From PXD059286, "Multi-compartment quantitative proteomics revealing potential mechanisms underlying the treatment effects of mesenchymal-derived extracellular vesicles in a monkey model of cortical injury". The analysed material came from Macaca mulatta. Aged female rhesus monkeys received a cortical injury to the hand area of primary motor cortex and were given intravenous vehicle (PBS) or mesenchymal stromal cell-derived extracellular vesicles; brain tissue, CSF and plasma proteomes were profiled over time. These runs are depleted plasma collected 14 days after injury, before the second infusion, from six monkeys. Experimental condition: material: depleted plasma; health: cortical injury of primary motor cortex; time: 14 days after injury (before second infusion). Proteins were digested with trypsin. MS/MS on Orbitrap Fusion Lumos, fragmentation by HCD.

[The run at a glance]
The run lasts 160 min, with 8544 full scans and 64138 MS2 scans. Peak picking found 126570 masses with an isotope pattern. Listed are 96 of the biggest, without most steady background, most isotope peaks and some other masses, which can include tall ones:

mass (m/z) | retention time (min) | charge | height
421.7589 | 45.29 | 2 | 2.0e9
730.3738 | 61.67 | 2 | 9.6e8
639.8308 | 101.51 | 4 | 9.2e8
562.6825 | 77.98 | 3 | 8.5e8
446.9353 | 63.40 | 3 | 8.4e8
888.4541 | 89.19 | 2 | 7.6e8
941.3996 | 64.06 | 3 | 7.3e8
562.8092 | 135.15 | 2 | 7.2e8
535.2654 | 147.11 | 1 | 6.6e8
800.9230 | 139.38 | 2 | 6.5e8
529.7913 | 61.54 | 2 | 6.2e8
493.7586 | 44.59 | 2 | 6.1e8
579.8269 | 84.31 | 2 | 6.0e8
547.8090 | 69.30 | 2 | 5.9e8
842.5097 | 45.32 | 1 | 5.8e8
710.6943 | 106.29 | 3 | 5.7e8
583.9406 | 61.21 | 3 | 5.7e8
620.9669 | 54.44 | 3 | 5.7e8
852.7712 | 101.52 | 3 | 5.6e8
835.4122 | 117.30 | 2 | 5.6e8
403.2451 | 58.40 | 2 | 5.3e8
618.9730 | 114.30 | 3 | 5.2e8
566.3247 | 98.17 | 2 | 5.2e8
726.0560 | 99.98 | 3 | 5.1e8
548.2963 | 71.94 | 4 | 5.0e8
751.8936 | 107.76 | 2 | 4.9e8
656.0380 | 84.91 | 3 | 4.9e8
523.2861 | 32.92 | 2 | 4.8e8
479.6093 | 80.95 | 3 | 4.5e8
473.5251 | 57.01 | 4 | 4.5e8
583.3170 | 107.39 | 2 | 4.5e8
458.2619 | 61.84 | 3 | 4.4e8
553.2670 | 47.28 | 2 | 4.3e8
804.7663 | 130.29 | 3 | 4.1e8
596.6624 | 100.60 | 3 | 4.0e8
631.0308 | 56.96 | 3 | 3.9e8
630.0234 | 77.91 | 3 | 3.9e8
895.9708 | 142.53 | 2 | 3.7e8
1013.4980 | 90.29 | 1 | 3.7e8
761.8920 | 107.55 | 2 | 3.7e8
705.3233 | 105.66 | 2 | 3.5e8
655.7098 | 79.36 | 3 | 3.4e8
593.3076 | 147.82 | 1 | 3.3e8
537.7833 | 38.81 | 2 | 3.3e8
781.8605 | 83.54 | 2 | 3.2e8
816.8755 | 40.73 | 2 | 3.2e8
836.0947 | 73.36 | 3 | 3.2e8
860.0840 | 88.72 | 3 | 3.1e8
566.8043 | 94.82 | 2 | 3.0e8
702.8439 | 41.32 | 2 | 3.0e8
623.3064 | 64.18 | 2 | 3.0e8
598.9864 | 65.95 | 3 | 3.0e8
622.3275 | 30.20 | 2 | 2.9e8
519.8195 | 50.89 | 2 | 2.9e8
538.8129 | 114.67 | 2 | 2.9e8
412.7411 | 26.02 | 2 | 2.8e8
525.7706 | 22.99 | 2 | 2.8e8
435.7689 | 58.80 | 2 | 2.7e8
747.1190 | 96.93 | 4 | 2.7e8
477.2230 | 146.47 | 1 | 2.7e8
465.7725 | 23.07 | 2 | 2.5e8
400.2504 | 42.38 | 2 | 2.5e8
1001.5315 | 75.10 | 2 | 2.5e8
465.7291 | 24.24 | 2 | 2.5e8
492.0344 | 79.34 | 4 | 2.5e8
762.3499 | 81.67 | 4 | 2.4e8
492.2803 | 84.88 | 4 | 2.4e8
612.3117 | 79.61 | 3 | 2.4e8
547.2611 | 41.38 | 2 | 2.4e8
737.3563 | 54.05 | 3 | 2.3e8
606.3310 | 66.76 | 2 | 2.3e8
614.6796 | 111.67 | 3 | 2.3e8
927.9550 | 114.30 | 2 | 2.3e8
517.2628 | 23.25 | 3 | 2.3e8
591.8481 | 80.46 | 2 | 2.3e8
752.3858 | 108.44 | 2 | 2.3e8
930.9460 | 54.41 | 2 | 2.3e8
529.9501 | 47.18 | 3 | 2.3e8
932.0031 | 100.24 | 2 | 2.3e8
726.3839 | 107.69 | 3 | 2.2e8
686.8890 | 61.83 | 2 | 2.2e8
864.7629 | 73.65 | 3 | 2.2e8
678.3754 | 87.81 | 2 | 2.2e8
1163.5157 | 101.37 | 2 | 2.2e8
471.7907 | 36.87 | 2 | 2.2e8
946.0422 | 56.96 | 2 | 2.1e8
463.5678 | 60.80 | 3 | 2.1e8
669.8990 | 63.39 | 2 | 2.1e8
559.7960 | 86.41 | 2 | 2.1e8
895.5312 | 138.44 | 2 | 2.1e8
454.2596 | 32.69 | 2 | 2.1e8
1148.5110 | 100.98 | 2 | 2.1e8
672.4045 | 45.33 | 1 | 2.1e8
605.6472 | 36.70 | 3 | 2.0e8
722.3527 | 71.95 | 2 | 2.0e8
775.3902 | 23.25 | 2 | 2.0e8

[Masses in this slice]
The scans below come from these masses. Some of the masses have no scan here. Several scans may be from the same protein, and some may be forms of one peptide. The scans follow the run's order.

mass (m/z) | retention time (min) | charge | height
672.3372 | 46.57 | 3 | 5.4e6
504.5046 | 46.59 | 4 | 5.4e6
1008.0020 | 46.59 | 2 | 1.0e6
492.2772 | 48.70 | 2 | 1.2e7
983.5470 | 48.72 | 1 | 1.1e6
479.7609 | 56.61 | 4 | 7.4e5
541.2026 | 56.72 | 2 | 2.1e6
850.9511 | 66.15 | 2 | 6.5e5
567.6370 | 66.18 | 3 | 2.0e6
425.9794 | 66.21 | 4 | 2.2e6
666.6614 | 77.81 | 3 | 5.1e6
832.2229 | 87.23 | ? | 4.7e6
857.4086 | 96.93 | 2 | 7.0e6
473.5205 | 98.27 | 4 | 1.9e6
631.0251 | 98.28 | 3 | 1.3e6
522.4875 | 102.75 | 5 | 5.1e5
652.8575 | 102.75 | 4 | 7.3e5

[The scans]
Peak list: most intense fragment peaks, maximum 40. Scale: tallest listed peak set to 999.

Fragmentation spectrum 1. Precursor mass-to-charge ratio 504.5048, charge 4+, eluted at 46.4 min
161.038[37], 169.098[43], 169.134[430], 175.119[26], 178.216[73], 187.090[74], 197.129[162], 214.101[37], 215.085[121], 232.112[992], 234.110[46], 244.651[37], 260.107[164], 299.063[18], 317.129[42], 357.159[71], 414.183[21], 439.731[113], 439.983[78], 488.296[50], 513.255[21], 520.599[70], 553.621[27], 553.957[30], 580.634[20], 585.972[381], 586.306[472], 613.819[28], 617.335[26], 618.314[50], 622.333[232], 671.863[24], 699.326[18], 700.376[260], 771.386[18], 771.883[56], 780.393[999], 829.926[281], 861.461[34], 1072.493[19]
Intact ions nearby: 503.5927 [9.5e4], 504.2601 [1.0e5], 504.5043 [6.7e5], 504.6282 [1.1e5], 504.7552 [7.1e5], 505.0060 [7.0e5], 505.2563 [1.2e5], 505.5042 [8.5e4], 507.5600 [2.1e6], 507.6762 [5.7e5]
Potential peptides: {"C(+57.02)VPVC(+57.02)GVPREPFEGKQR": "99%"}
Protein: Complement C1s subcomponent (C1S, H9FZ52)
Fragment matches:
  175.119 y1 +R
  488.296 y4 +GKQ
  244.651 y4^2+
  617.335 y5 +E
  861.461 y7 +PF
  622.333 y10^2+ +PRE
  671.863 y11^2+ +V
  700.376 y12^2+ +G
  780.393 y13^2+ +C(+57.02)
  520.599 y13^3+
  829.926 y14^2+ +V
  553.621 y14^3+
  585.972 y15^3+ +P
  439.731 y15^4+
  260.107 b2 +C(+57.02)V
  357.159 b3 +P
  513.255 b9^2+
  613.819 y10-NH3^2+
  771.386 y13-H2O^2+
  771.883 y13-NH3^2+
  232.112 a2
  169.134 internal VP-CO
  197.129 internal VP
  317.129 internal VC(+57.02)G
  414.183 internal PVC(+57.02)G
  439.983 y15^4+ M+1
  553.957 y14^3+ M+1
  586.306 y15^3+ M+1

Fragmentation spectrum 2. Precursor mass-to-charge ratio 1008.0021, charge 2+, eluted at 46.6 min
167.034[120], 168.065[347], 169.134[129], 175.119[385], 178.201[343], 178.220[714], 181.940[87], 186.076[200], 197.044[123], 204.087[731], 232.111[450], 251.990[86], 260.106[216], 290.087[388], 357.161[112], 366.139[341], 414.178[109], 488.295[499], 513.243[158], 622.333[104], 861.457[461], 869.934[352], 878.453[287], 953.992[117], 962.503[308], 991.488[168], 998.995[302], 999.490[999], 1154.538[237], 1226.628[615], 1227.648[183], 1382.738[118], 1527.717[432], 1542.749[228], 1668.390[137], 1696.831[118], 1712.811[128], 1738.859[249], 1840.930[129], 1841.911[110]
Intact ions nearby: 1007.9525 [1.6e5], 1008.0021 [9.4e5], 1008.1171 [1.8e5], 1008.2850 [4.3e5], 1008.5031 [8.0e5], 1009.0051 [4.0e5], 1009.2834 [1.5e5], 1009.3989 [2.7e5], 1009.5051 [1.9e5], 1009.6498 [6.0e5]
Same neutral mass as scan 1, at another charge and at about the same time. Recurring here: scan 1's b2, b3, y1, y4, y7 and y10^2+.
Potential peptides: {"C(+57.02)VPVC(+57.02)GVPREPFEGKQR": "90%"}
Protein: Complement C1s subcomponent (C1S, H9FZ52)
Fragment matches:
  175.119 y1 +R
  488.295 y4 +GKQ
  861.457 y7 +PFE
  622.333 y10^2+ +PRE
  878.453 y15^2+
  260.106 b2 +C(+57.02)V
  357.161 b3 +P
  1154.538 b10
  1527.717 b13 +PFE
  1712.811 b15 +GK
  1226.628 y10-NH3
  1382.738 y12-NH3
  1542.749 y13-NH3
  1738.859 y15-NH3
  869.934 y15-NH3^2+
  232.111 a2
  998.995 precursor-H2O^2+
  999.490 precursor-NH3^2+
  414.178 internal PVC(+57.02)G

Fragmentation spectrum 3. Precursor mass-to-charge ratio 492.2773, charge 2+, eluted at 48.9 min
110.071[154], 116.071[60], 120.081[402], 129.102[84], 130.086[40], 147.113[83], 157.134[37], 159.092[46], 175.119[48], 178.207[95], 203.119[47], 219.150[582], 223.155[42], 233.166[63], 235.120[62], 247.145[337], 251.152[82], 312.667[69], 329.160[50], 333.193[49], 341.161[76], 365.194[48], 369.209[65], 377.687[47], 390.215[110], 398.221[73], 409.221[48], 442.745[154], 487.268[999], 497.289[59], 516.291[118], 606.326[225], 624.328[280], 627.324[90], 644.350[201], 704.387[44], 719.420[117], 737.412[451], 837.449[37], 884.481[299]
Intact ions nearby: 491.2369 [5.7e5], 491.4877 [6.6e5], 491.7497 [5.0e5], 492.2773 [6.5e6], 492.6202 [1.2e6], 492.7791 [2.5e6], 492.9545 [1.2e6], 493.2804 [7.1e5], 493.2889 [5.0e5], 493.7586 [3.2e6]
Potential peptides: {"VFIHPGWK": "99%"}
Protein: Complement C1s subcomponent (C1S, H9FZ52)
Fragment matches:
  147.113 y1 +K
  333.193 y2 +W
  390.215 y3 +G
  487.268 y4 +P
  624.328 y5 +H
  312.667 y5^2+
  737.412 y6 +I
  369.209 y6^2+
  884.481 y7 +F
  442.745 y7^2+
  247.145 b2 +VF
  497.289 b4 +IH
  837.449 b7 +PGW
  129.102 y1-H2O
  130.086 y1-NH3
  219.150 a2
  223.155 internal IH-CO
  235.120 internal HP
  251.152 internal IH
  341.161 internal PGW
  398.221 internal FIH
  110.071 immonium H
  120.081 immonium F
  159.092 immonium W
Probable co-eluting peptide: VQHIQLLQQNVR, charge 3, m/z 492.62; its peaks: y1 175.119, b3 365.194, y4 516.291, y5 644.350, b6 719.420

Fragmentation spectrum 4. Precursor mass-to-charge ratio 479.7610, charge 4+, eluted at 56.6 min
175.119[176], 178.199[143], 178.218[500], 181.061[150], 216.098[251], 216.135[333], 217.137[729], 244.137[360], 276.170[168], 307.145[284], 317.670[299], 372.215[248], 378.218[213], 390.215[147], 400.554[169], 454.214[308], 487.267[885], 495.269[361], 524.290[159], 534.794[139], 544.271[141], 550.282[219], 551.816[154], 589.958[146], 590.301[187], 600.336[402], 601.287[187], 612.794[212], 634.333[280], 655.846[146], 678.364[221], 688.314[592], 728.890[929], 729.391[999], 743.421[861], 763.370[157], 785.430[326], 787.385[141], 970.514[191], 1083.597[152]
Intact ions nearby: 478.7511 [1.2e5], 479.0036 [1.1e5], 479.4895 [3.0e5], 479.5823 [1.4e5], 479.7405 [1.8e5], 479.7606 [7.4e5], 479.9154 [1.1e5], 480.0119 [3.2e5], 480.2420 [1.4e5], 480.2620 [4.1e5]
Potential peptides: {"SKMLTSERVFIHPGWK": "90%"}
Protein: Complement C1s subcomponent (C1S, H9FZ52)
Fragment matches:
  390.215 y3 +GWK
  487.267 y4 +P
  244.137 y4^2+
  678.364 y11^2+
  728.890 y12^2+ +T
  785.430 y13^2+ +L
  216.135 b2 +SK
  495.269 internal FIHP
  729.391 y12^2+ M+1

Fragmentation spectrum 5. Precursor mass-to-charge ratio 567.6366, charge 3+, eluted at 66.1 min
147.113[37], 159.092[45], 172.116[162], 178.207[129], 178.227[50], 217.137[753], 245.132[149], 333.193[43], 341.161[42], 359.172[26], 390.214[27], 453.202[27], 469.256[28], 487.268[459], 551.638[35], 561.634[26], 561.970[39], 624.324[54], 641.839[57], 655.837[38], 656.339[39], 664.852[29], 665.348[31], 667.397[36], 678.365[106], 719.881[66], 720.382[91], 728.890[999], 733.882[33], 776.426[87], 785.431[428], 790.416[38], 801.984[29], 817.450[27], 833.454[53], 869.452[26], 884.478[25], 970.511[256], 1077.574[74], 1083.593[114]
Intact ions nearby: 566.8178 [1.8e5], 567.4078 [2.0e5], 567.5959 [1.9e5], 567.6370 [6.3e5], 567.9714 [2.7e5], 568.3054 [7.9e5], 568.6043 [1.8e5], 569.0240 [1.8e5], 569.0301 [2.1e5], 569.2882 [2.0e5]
Against scan 4, this peptide measures about 215.13 Da lighter. Recurring here: that scan's y3, y4, y11^2+, y12^2+ and y13^2+.
Potential peptides: {"MLTSERVFIHPGWK": "99%"}
Protein: Complement C1s subcomponent (C1S, H9FZ52)
Fragment matches:
  147.113 y1 +K
  333.193 y2 +W
  390.214 y3 +G
  487.268 y4 +P
  624.324 y5 +H
  884.478 y7 +FI
  678.365 y11^2+
  728.890 y12^2+ +T
  785.431 y13^2+ +L
  245.132 b2 +ML
  1077.574 b9
  469.256 y4-H2O
  720.382 y6-NH3
  719.881 y12-H2O^2+
  776.426 y13-H2O^2+
  217.137 a2
  561.634 precursor-H2O^3+
  341.161 internal PGW
  159.092 immonium W
  561.970 precursor-H2O^3+ M+1

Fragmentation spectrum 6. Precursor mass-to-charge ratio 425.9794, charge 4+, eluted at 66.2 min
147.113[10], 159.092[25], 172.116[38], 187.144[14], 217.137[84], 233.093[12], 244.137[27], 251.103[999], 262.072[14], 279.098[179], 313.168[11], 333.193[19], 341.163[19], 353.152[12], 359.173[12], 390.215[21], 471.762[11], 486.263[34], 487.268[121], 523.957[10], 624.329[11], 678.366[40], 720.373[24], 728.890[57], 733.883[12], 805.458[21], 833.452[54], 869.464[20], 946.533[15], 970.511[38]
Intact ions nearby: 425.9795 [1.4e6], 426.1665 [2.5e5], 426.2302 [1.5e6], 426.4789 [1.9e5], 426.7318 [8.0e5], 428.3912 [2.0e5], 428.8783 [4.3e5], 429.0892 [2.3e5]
Same neutral mass as scan 5, in a different charge state and at about the same time. The peaks in common include that scan's y1, y2, y3, y4, y5, y11^2+ and y12^2+.
Potential peptides: {"MLTSERVFIHPGWK": "99%"}
Protein: Complement C1s subcomponent (C1S, H9FZ52)
Fragment matches:
  147.113 y1 +K
  333.193 y2 +W
  390.215 y3 +G
  487.268 y4 +P
  244.137 y4^2+
  624.329 y5 +H
  678.366 y11^2+
  728.890 y12^2+ +T
  486.263 y12^3+
  523.957 y13^3+ +L
  217.137 a2
  341.163 internal PGW
  159.092 immonium W

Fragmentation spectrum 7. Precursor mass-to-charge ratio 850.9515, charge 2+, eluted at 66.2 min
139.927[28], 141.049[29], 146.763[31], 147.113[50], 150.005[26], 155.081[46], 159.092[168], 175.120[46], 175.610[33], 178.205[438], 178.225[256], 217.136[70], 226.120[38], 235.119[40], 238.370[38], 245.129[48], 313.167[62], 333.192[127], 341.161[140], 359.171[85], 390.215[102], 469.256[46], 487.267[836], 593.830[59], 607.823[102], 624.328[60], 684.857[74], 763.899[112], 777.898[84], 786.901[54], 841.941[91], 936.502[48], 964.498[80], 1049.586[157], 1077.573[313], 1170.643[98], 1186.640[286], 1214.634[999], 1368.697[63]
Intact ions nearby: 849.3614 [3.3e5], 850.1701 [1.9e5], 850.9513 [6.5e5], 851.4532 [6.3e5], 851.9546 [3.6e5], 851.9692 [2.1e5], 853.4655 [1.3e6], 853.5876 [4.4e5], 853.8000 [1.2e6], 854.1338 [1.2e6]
Same neutral mass as scan 6, in a different charge state and at about the same time. The peaks in common include that scan's y1, y2, y3, y4 and y5.
Potential peptides: {"MLTSERVFIHPGWK": "99%"}
Protein: Complement C1s subcomponent (C1S, H9FZ52)
Fragment matches:
  147.113 y1 +K
  333.192 y2 +W
  390.215 y3 +G
  487.267 y4 +P
  624.328 y5 +H
  245.129 b2 +ML
  964.498 b8
  1077.573 b9 +I
  1214.634 b10 +H
  607.823 b10^2+
  1368.697 b12 +PG
  684.857 b12^2+
  777.898 b13^2+ +W
  469.256 y4-H2O
  217.136 a2
  936.502 a8
  1049.586 a9
  1186.640 a10
  841.941 precursor-H2O^2+
  155.081 internal PG
  235.119 internal HP
  341.161 internal PGW
  159.092 immonium W

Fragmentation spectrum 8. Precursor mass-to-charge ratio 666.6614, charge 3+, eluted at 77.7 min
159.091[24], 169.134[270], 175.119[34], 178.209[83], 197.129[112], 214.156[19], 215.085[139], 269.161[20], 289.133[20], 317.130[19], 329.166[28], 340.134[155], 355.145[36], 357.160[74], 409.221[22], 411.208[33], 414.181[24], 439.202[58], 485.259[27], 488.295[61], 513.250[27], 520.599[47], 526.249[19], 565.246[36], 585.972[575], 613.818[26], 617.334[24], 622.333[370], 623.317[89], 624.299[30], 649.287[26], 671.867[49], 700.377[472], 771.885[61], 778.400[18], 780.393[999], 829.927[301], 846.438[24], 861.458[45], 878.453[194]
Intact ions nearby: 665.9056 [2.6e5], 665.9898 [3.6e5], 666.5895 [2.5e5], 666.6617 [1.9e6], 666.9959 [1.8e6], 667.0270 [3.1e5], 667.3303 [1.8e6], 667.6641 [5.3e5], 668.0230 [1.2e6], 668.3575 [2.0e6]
Against scan 2, the neutral mass is about 17.03 Da lighter. Recurring here: scan 2's y1, y4, y7, y10^2+ and y15^2+. Moved by the same mass: scan 2's b3 to 340.134.
Potential peptides: {"C(+39.99)VPVC(+57.02)GVPREPFEGKQR": "75%"}
Protein: Complement C1s subcomponent (C1S, H9FZ52), if the peptide is right
Fragment matches:
  175.119 y1 +R
  488.295 y4 +GKQ
  617.334 y5 +E
  861.458 y7 +PF
  622.333 y10^2+ +PRE
  671.867 y11^2+ +V
  700.377 y12^2+ +G
  780.393 y13^2+ +C(+57.02)
  829.927 y14^2+ +V
  878.453 y15^2+ +P
  585.972 y15^3+
  340.134 b3 +C(+39.99)VP
  439.202 b4 +V
  613.818 y10-NH3^2+
  771.885 y13-NH3^2+
  215.085 a2
  411.208 a4
  169.134 internal VP-CO
  197.129 internal VP
  317.130 internal VC(+57.02)G
  357.160 internal PVC(+57.02)
  414.181 internal PVC(+57.02)G
  513.250 internal PVC(+57.02)GV

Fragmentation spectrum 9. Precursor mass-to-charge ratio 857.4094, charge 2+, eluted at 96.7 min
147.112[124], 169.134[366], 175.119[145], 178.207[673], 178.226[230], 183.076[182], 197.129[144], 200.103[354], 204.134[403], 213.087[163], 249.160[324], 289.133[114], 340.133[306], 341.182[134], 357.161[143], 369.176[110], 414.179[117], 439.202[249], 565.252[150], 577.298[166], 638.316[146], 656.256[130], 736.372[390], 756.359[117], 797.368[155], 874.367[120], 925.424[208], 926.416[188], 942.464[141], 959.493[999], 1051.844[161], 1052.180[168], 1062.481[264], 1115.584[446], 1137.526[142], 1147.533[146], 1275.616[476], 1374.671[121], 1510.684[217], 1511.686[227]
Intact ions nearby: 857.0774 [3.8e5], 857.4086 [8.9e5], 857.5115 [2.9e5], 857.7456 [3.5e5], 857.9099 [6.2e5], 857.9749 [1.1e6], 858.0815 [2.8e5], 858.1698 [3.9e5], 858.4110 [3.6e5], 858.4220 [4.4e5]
Potential peptides: {"C(+39.99)VPVC(+57.02)GVPREPFEGK": "75%"}
Protein: Complement C1s subcomponent (C1S, H9FZ52), if the peptide is right
Fragment matches:
  147.112 y1 +K
  204.134 y2 +G
  577.298 y5 +PFE
  959.493 y8 +PRE
  1115.584 y10 +GV
  1275.616 y11 +C(+57.02)
  638.316 y11^2+
  736.372 y13^2+ +PV
  340.133 b3 +C(+39.99)VP
  439.202 b4 +V
  656.256 b6 +C(+57.02)G
  1137.526 b10
  1510.684 b13 +PFE
  942.464 y8-NH3
  169.134 internal VP-CO
  197.129 internal VP
  357.161 internal PVC(+57.02)
  414.179 internal PVC(+57.02)G
  1511.686 b13 M+1

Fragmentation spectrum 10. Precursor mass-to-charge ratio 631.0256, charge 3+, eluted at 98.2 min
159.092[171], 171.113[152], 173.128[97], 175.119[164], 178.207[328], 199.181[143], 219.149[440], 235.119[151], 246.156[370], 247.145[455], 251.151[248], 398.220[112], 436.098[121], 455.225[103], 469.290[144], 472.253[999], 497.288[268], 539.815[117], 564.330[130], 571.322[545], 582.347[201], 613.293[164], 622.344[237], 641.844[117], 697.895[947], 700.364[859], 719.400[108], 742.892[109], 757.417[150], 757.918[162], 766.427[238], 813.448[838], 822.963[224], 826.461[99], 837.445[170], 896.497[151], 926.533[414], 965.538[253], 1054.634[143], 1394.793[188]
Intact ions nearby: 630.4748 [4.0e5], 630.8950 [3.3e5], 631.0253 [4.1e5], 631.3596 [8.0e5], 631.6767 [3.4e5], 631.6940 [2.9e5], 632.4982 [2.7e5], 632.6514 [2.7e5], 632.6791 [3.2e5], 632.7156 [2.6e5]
Against scan 3, the neutral mass is about 907.51 Da heavier. The peaks in common include scan 3's b2, b4 and b7. Moved by the same mass, divided by the ion's charge: that scan's y1 to 1054.634 (y9 here), y4 to 1394.793 (y12 here), y5^2+ to 766.427 (y13^2+ here), y6^2+ to 822.963 (y14^2+ here), y7^2+ to 896.497 (y15^2+ here).
Potential peptides: {"VFIHPGWKLLEVPEAR": "99%"}
Protein: Complement C1s subcomponent (C1S, H9FZ52)
Fragment matches:
  175.119 y1 +R
  246.156 y2 +A
  472.253 y4 +PE
  571.322 y5 +V
  700.364 y6 +E
  813.448 y7 +L
  926.533 y8 +L
  1054.634 y9 +K
  1394.793 y12 +PGW
  697.895 y12^2+
  766.427 y13^2+ +H
  822.963 y14^2+ +I
  896.497 y15^2+ +F
  247.145 b2 +VF
  497.288 b4 +IH
  837.445 b7 +PGW
  965.538 b8 +K
  539.815 b9^2+ +L
  455.225 y4-NH3
  398.220 y7-H2O^2+
  757.417 y13-H2O^2+
  757.918 y13-NH3^2+
  219.149 a2
  469.290 a4
  235.119 internal HP
  251.151 internal IH
  159.092 immonium W

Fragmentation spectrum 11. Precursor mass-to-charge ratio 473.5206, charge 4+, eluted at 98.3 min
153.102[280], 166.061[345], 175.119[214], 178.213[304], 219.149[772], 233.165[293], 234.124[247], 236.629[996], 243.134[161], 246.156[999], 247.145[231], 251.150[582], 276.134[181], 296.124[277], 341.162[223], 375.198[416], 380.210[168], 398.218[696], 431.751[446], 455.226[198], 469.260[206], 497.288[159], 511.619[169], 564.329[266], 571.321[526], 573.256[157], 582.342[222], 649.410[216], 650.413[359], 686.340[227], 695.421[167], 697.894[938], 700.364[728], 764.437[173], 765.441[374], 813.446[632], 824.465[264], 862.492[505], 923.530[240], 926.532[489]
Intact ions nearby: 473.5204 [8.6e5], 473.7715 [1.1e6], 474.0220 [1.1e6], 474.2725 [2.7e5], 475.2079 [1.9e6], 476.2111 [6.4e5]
Same neutral mass as scan 10, at another charge and at about the same time. The peaks in common include scan 10's b4, y1, y2, y5, y6, y7, y8 and y12^2+.
Potential peptides: {"VFIHPGWKLLEVPEAR": "99%"}
Protein: Complement C1s subcomponent (C1S, H9FZ52)
Fragment matches:
  175.119 y1 +R
  246.156 y2 +A
  375.198 y3 +E
  236.629 y4^2+ +P
  571.321 y5 +V
  700.364 y6 +E
  813.446 y7 +L
  926.532 y8 +L
  697.894 y12^2+
  247.145 b2 +VF
  497.288 b4 +IH
  455.226 y4-NH3
  398.218 y7-H2O^2+
  219.149 a2
  469.260 precursor-NH3^4+
  243.134 internal LE
  251.150 internal IH
  341.162 internal PGW
  582.342 internal PGWKL
  695.421 internal PGWKLL

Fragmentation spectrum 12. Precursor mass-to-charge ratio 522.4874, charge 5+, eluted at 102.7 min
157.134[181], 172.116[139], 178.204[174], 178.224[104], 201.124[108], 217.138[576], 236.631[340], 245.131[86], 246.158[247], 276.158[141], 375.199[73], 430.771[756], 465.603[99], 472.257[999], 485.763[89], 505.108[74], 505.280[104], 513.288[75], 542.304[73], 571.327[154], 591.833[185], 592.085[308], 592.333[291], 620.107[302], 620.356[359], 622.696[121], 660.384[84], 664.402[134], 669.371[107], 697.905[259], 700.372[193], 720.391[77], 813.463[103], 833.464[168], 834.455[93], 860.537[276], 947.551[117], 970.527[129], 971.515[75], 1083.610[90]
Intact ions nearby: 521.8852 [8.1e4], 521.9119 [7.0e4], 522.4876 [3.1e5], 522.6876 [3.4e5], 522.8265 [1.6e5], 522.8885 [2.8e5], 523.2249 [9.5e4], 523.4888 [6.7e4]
Against scan 10, the neutral mass is about 717.35 Da heavier. Recurring here: that scan's y2, y4, y5, y6, y7 and y12^2+.
Potential peptides: {"MLTSERVFIHPGWKLLEVPEAR": "90%"}
Protein: Complement C1s subcomponent (C1S, H9FZ52)
Fragment matches:
  246.158 y2 +AR
  375.199 y3 +E
  472.257 y4 +P
  236.631 y4^2+
  571.327 y5 +V
  700.372 y6 +E
  813.463 y7 +L
  697.905 y12^2+
  465.603 y12^3+
  245.131 b2 +ML
  217.138 a2

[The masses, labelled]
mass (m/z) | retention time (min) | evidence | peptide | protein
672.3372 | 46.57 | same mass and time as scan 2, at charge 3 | C(+57.02)VPVC(+57.02)GVPREPFEGKQR | C1S
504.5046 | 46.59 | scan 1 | C(+57.02)VPVC(+57.02)GVPREPFEGKQR | C1S
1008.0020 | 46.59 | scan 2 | C(+57.02)VPVC(+57.02)GVPREPFEGKQR | C1S
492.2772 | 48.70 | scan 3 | VFIHPGWK | C1S
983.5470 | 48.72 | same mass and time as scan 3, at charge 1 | VFIHPGWK | C1S
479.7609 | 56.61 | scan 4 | SKMLTSERVFIHPGWK | C1S
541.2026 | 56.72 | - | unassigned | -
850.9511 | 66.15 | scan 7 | MLTSERVFIHPGWK | C1S
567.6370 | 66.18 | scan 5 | MLTSERVFIHPGWK | C1S
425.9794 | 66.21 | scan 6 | MLTSERVFIHPGWK | C1S
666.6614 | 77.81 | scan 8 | C(+39.99)VPVC(+57.02)GVPREPFEGKQR (uncertain) | C1S, if the peptide is right
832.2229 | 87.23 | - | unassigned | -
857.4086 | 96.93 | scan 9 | C(+39.99)VPVC(+57.02)GVPREPFEGK (uncertain) | C1S, if the peptide is right
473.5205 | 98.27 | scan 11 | VFIHPGWKLLEVPEAR | C1S
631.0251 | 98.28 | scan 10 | VFIHPGWKLLEVPEAR | C1S
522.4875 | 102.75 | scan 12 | MLTSERVFIHPGWKLLEVPEAR | C1S
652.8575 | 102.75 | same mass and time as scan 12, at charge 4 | MLTSERVFIHPGWKLLEVPEAR | C1S

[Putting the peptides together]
- Scans 1, 2, 3, 4, 5, 6, 7, 10, 11 and 12: 6 peptides of Complement C1s subcomponent (C1S, H9FZ52). These scans cover residues 421-437 and 500-523 of its 688 residues. Scans 8 and 9 may belong here too.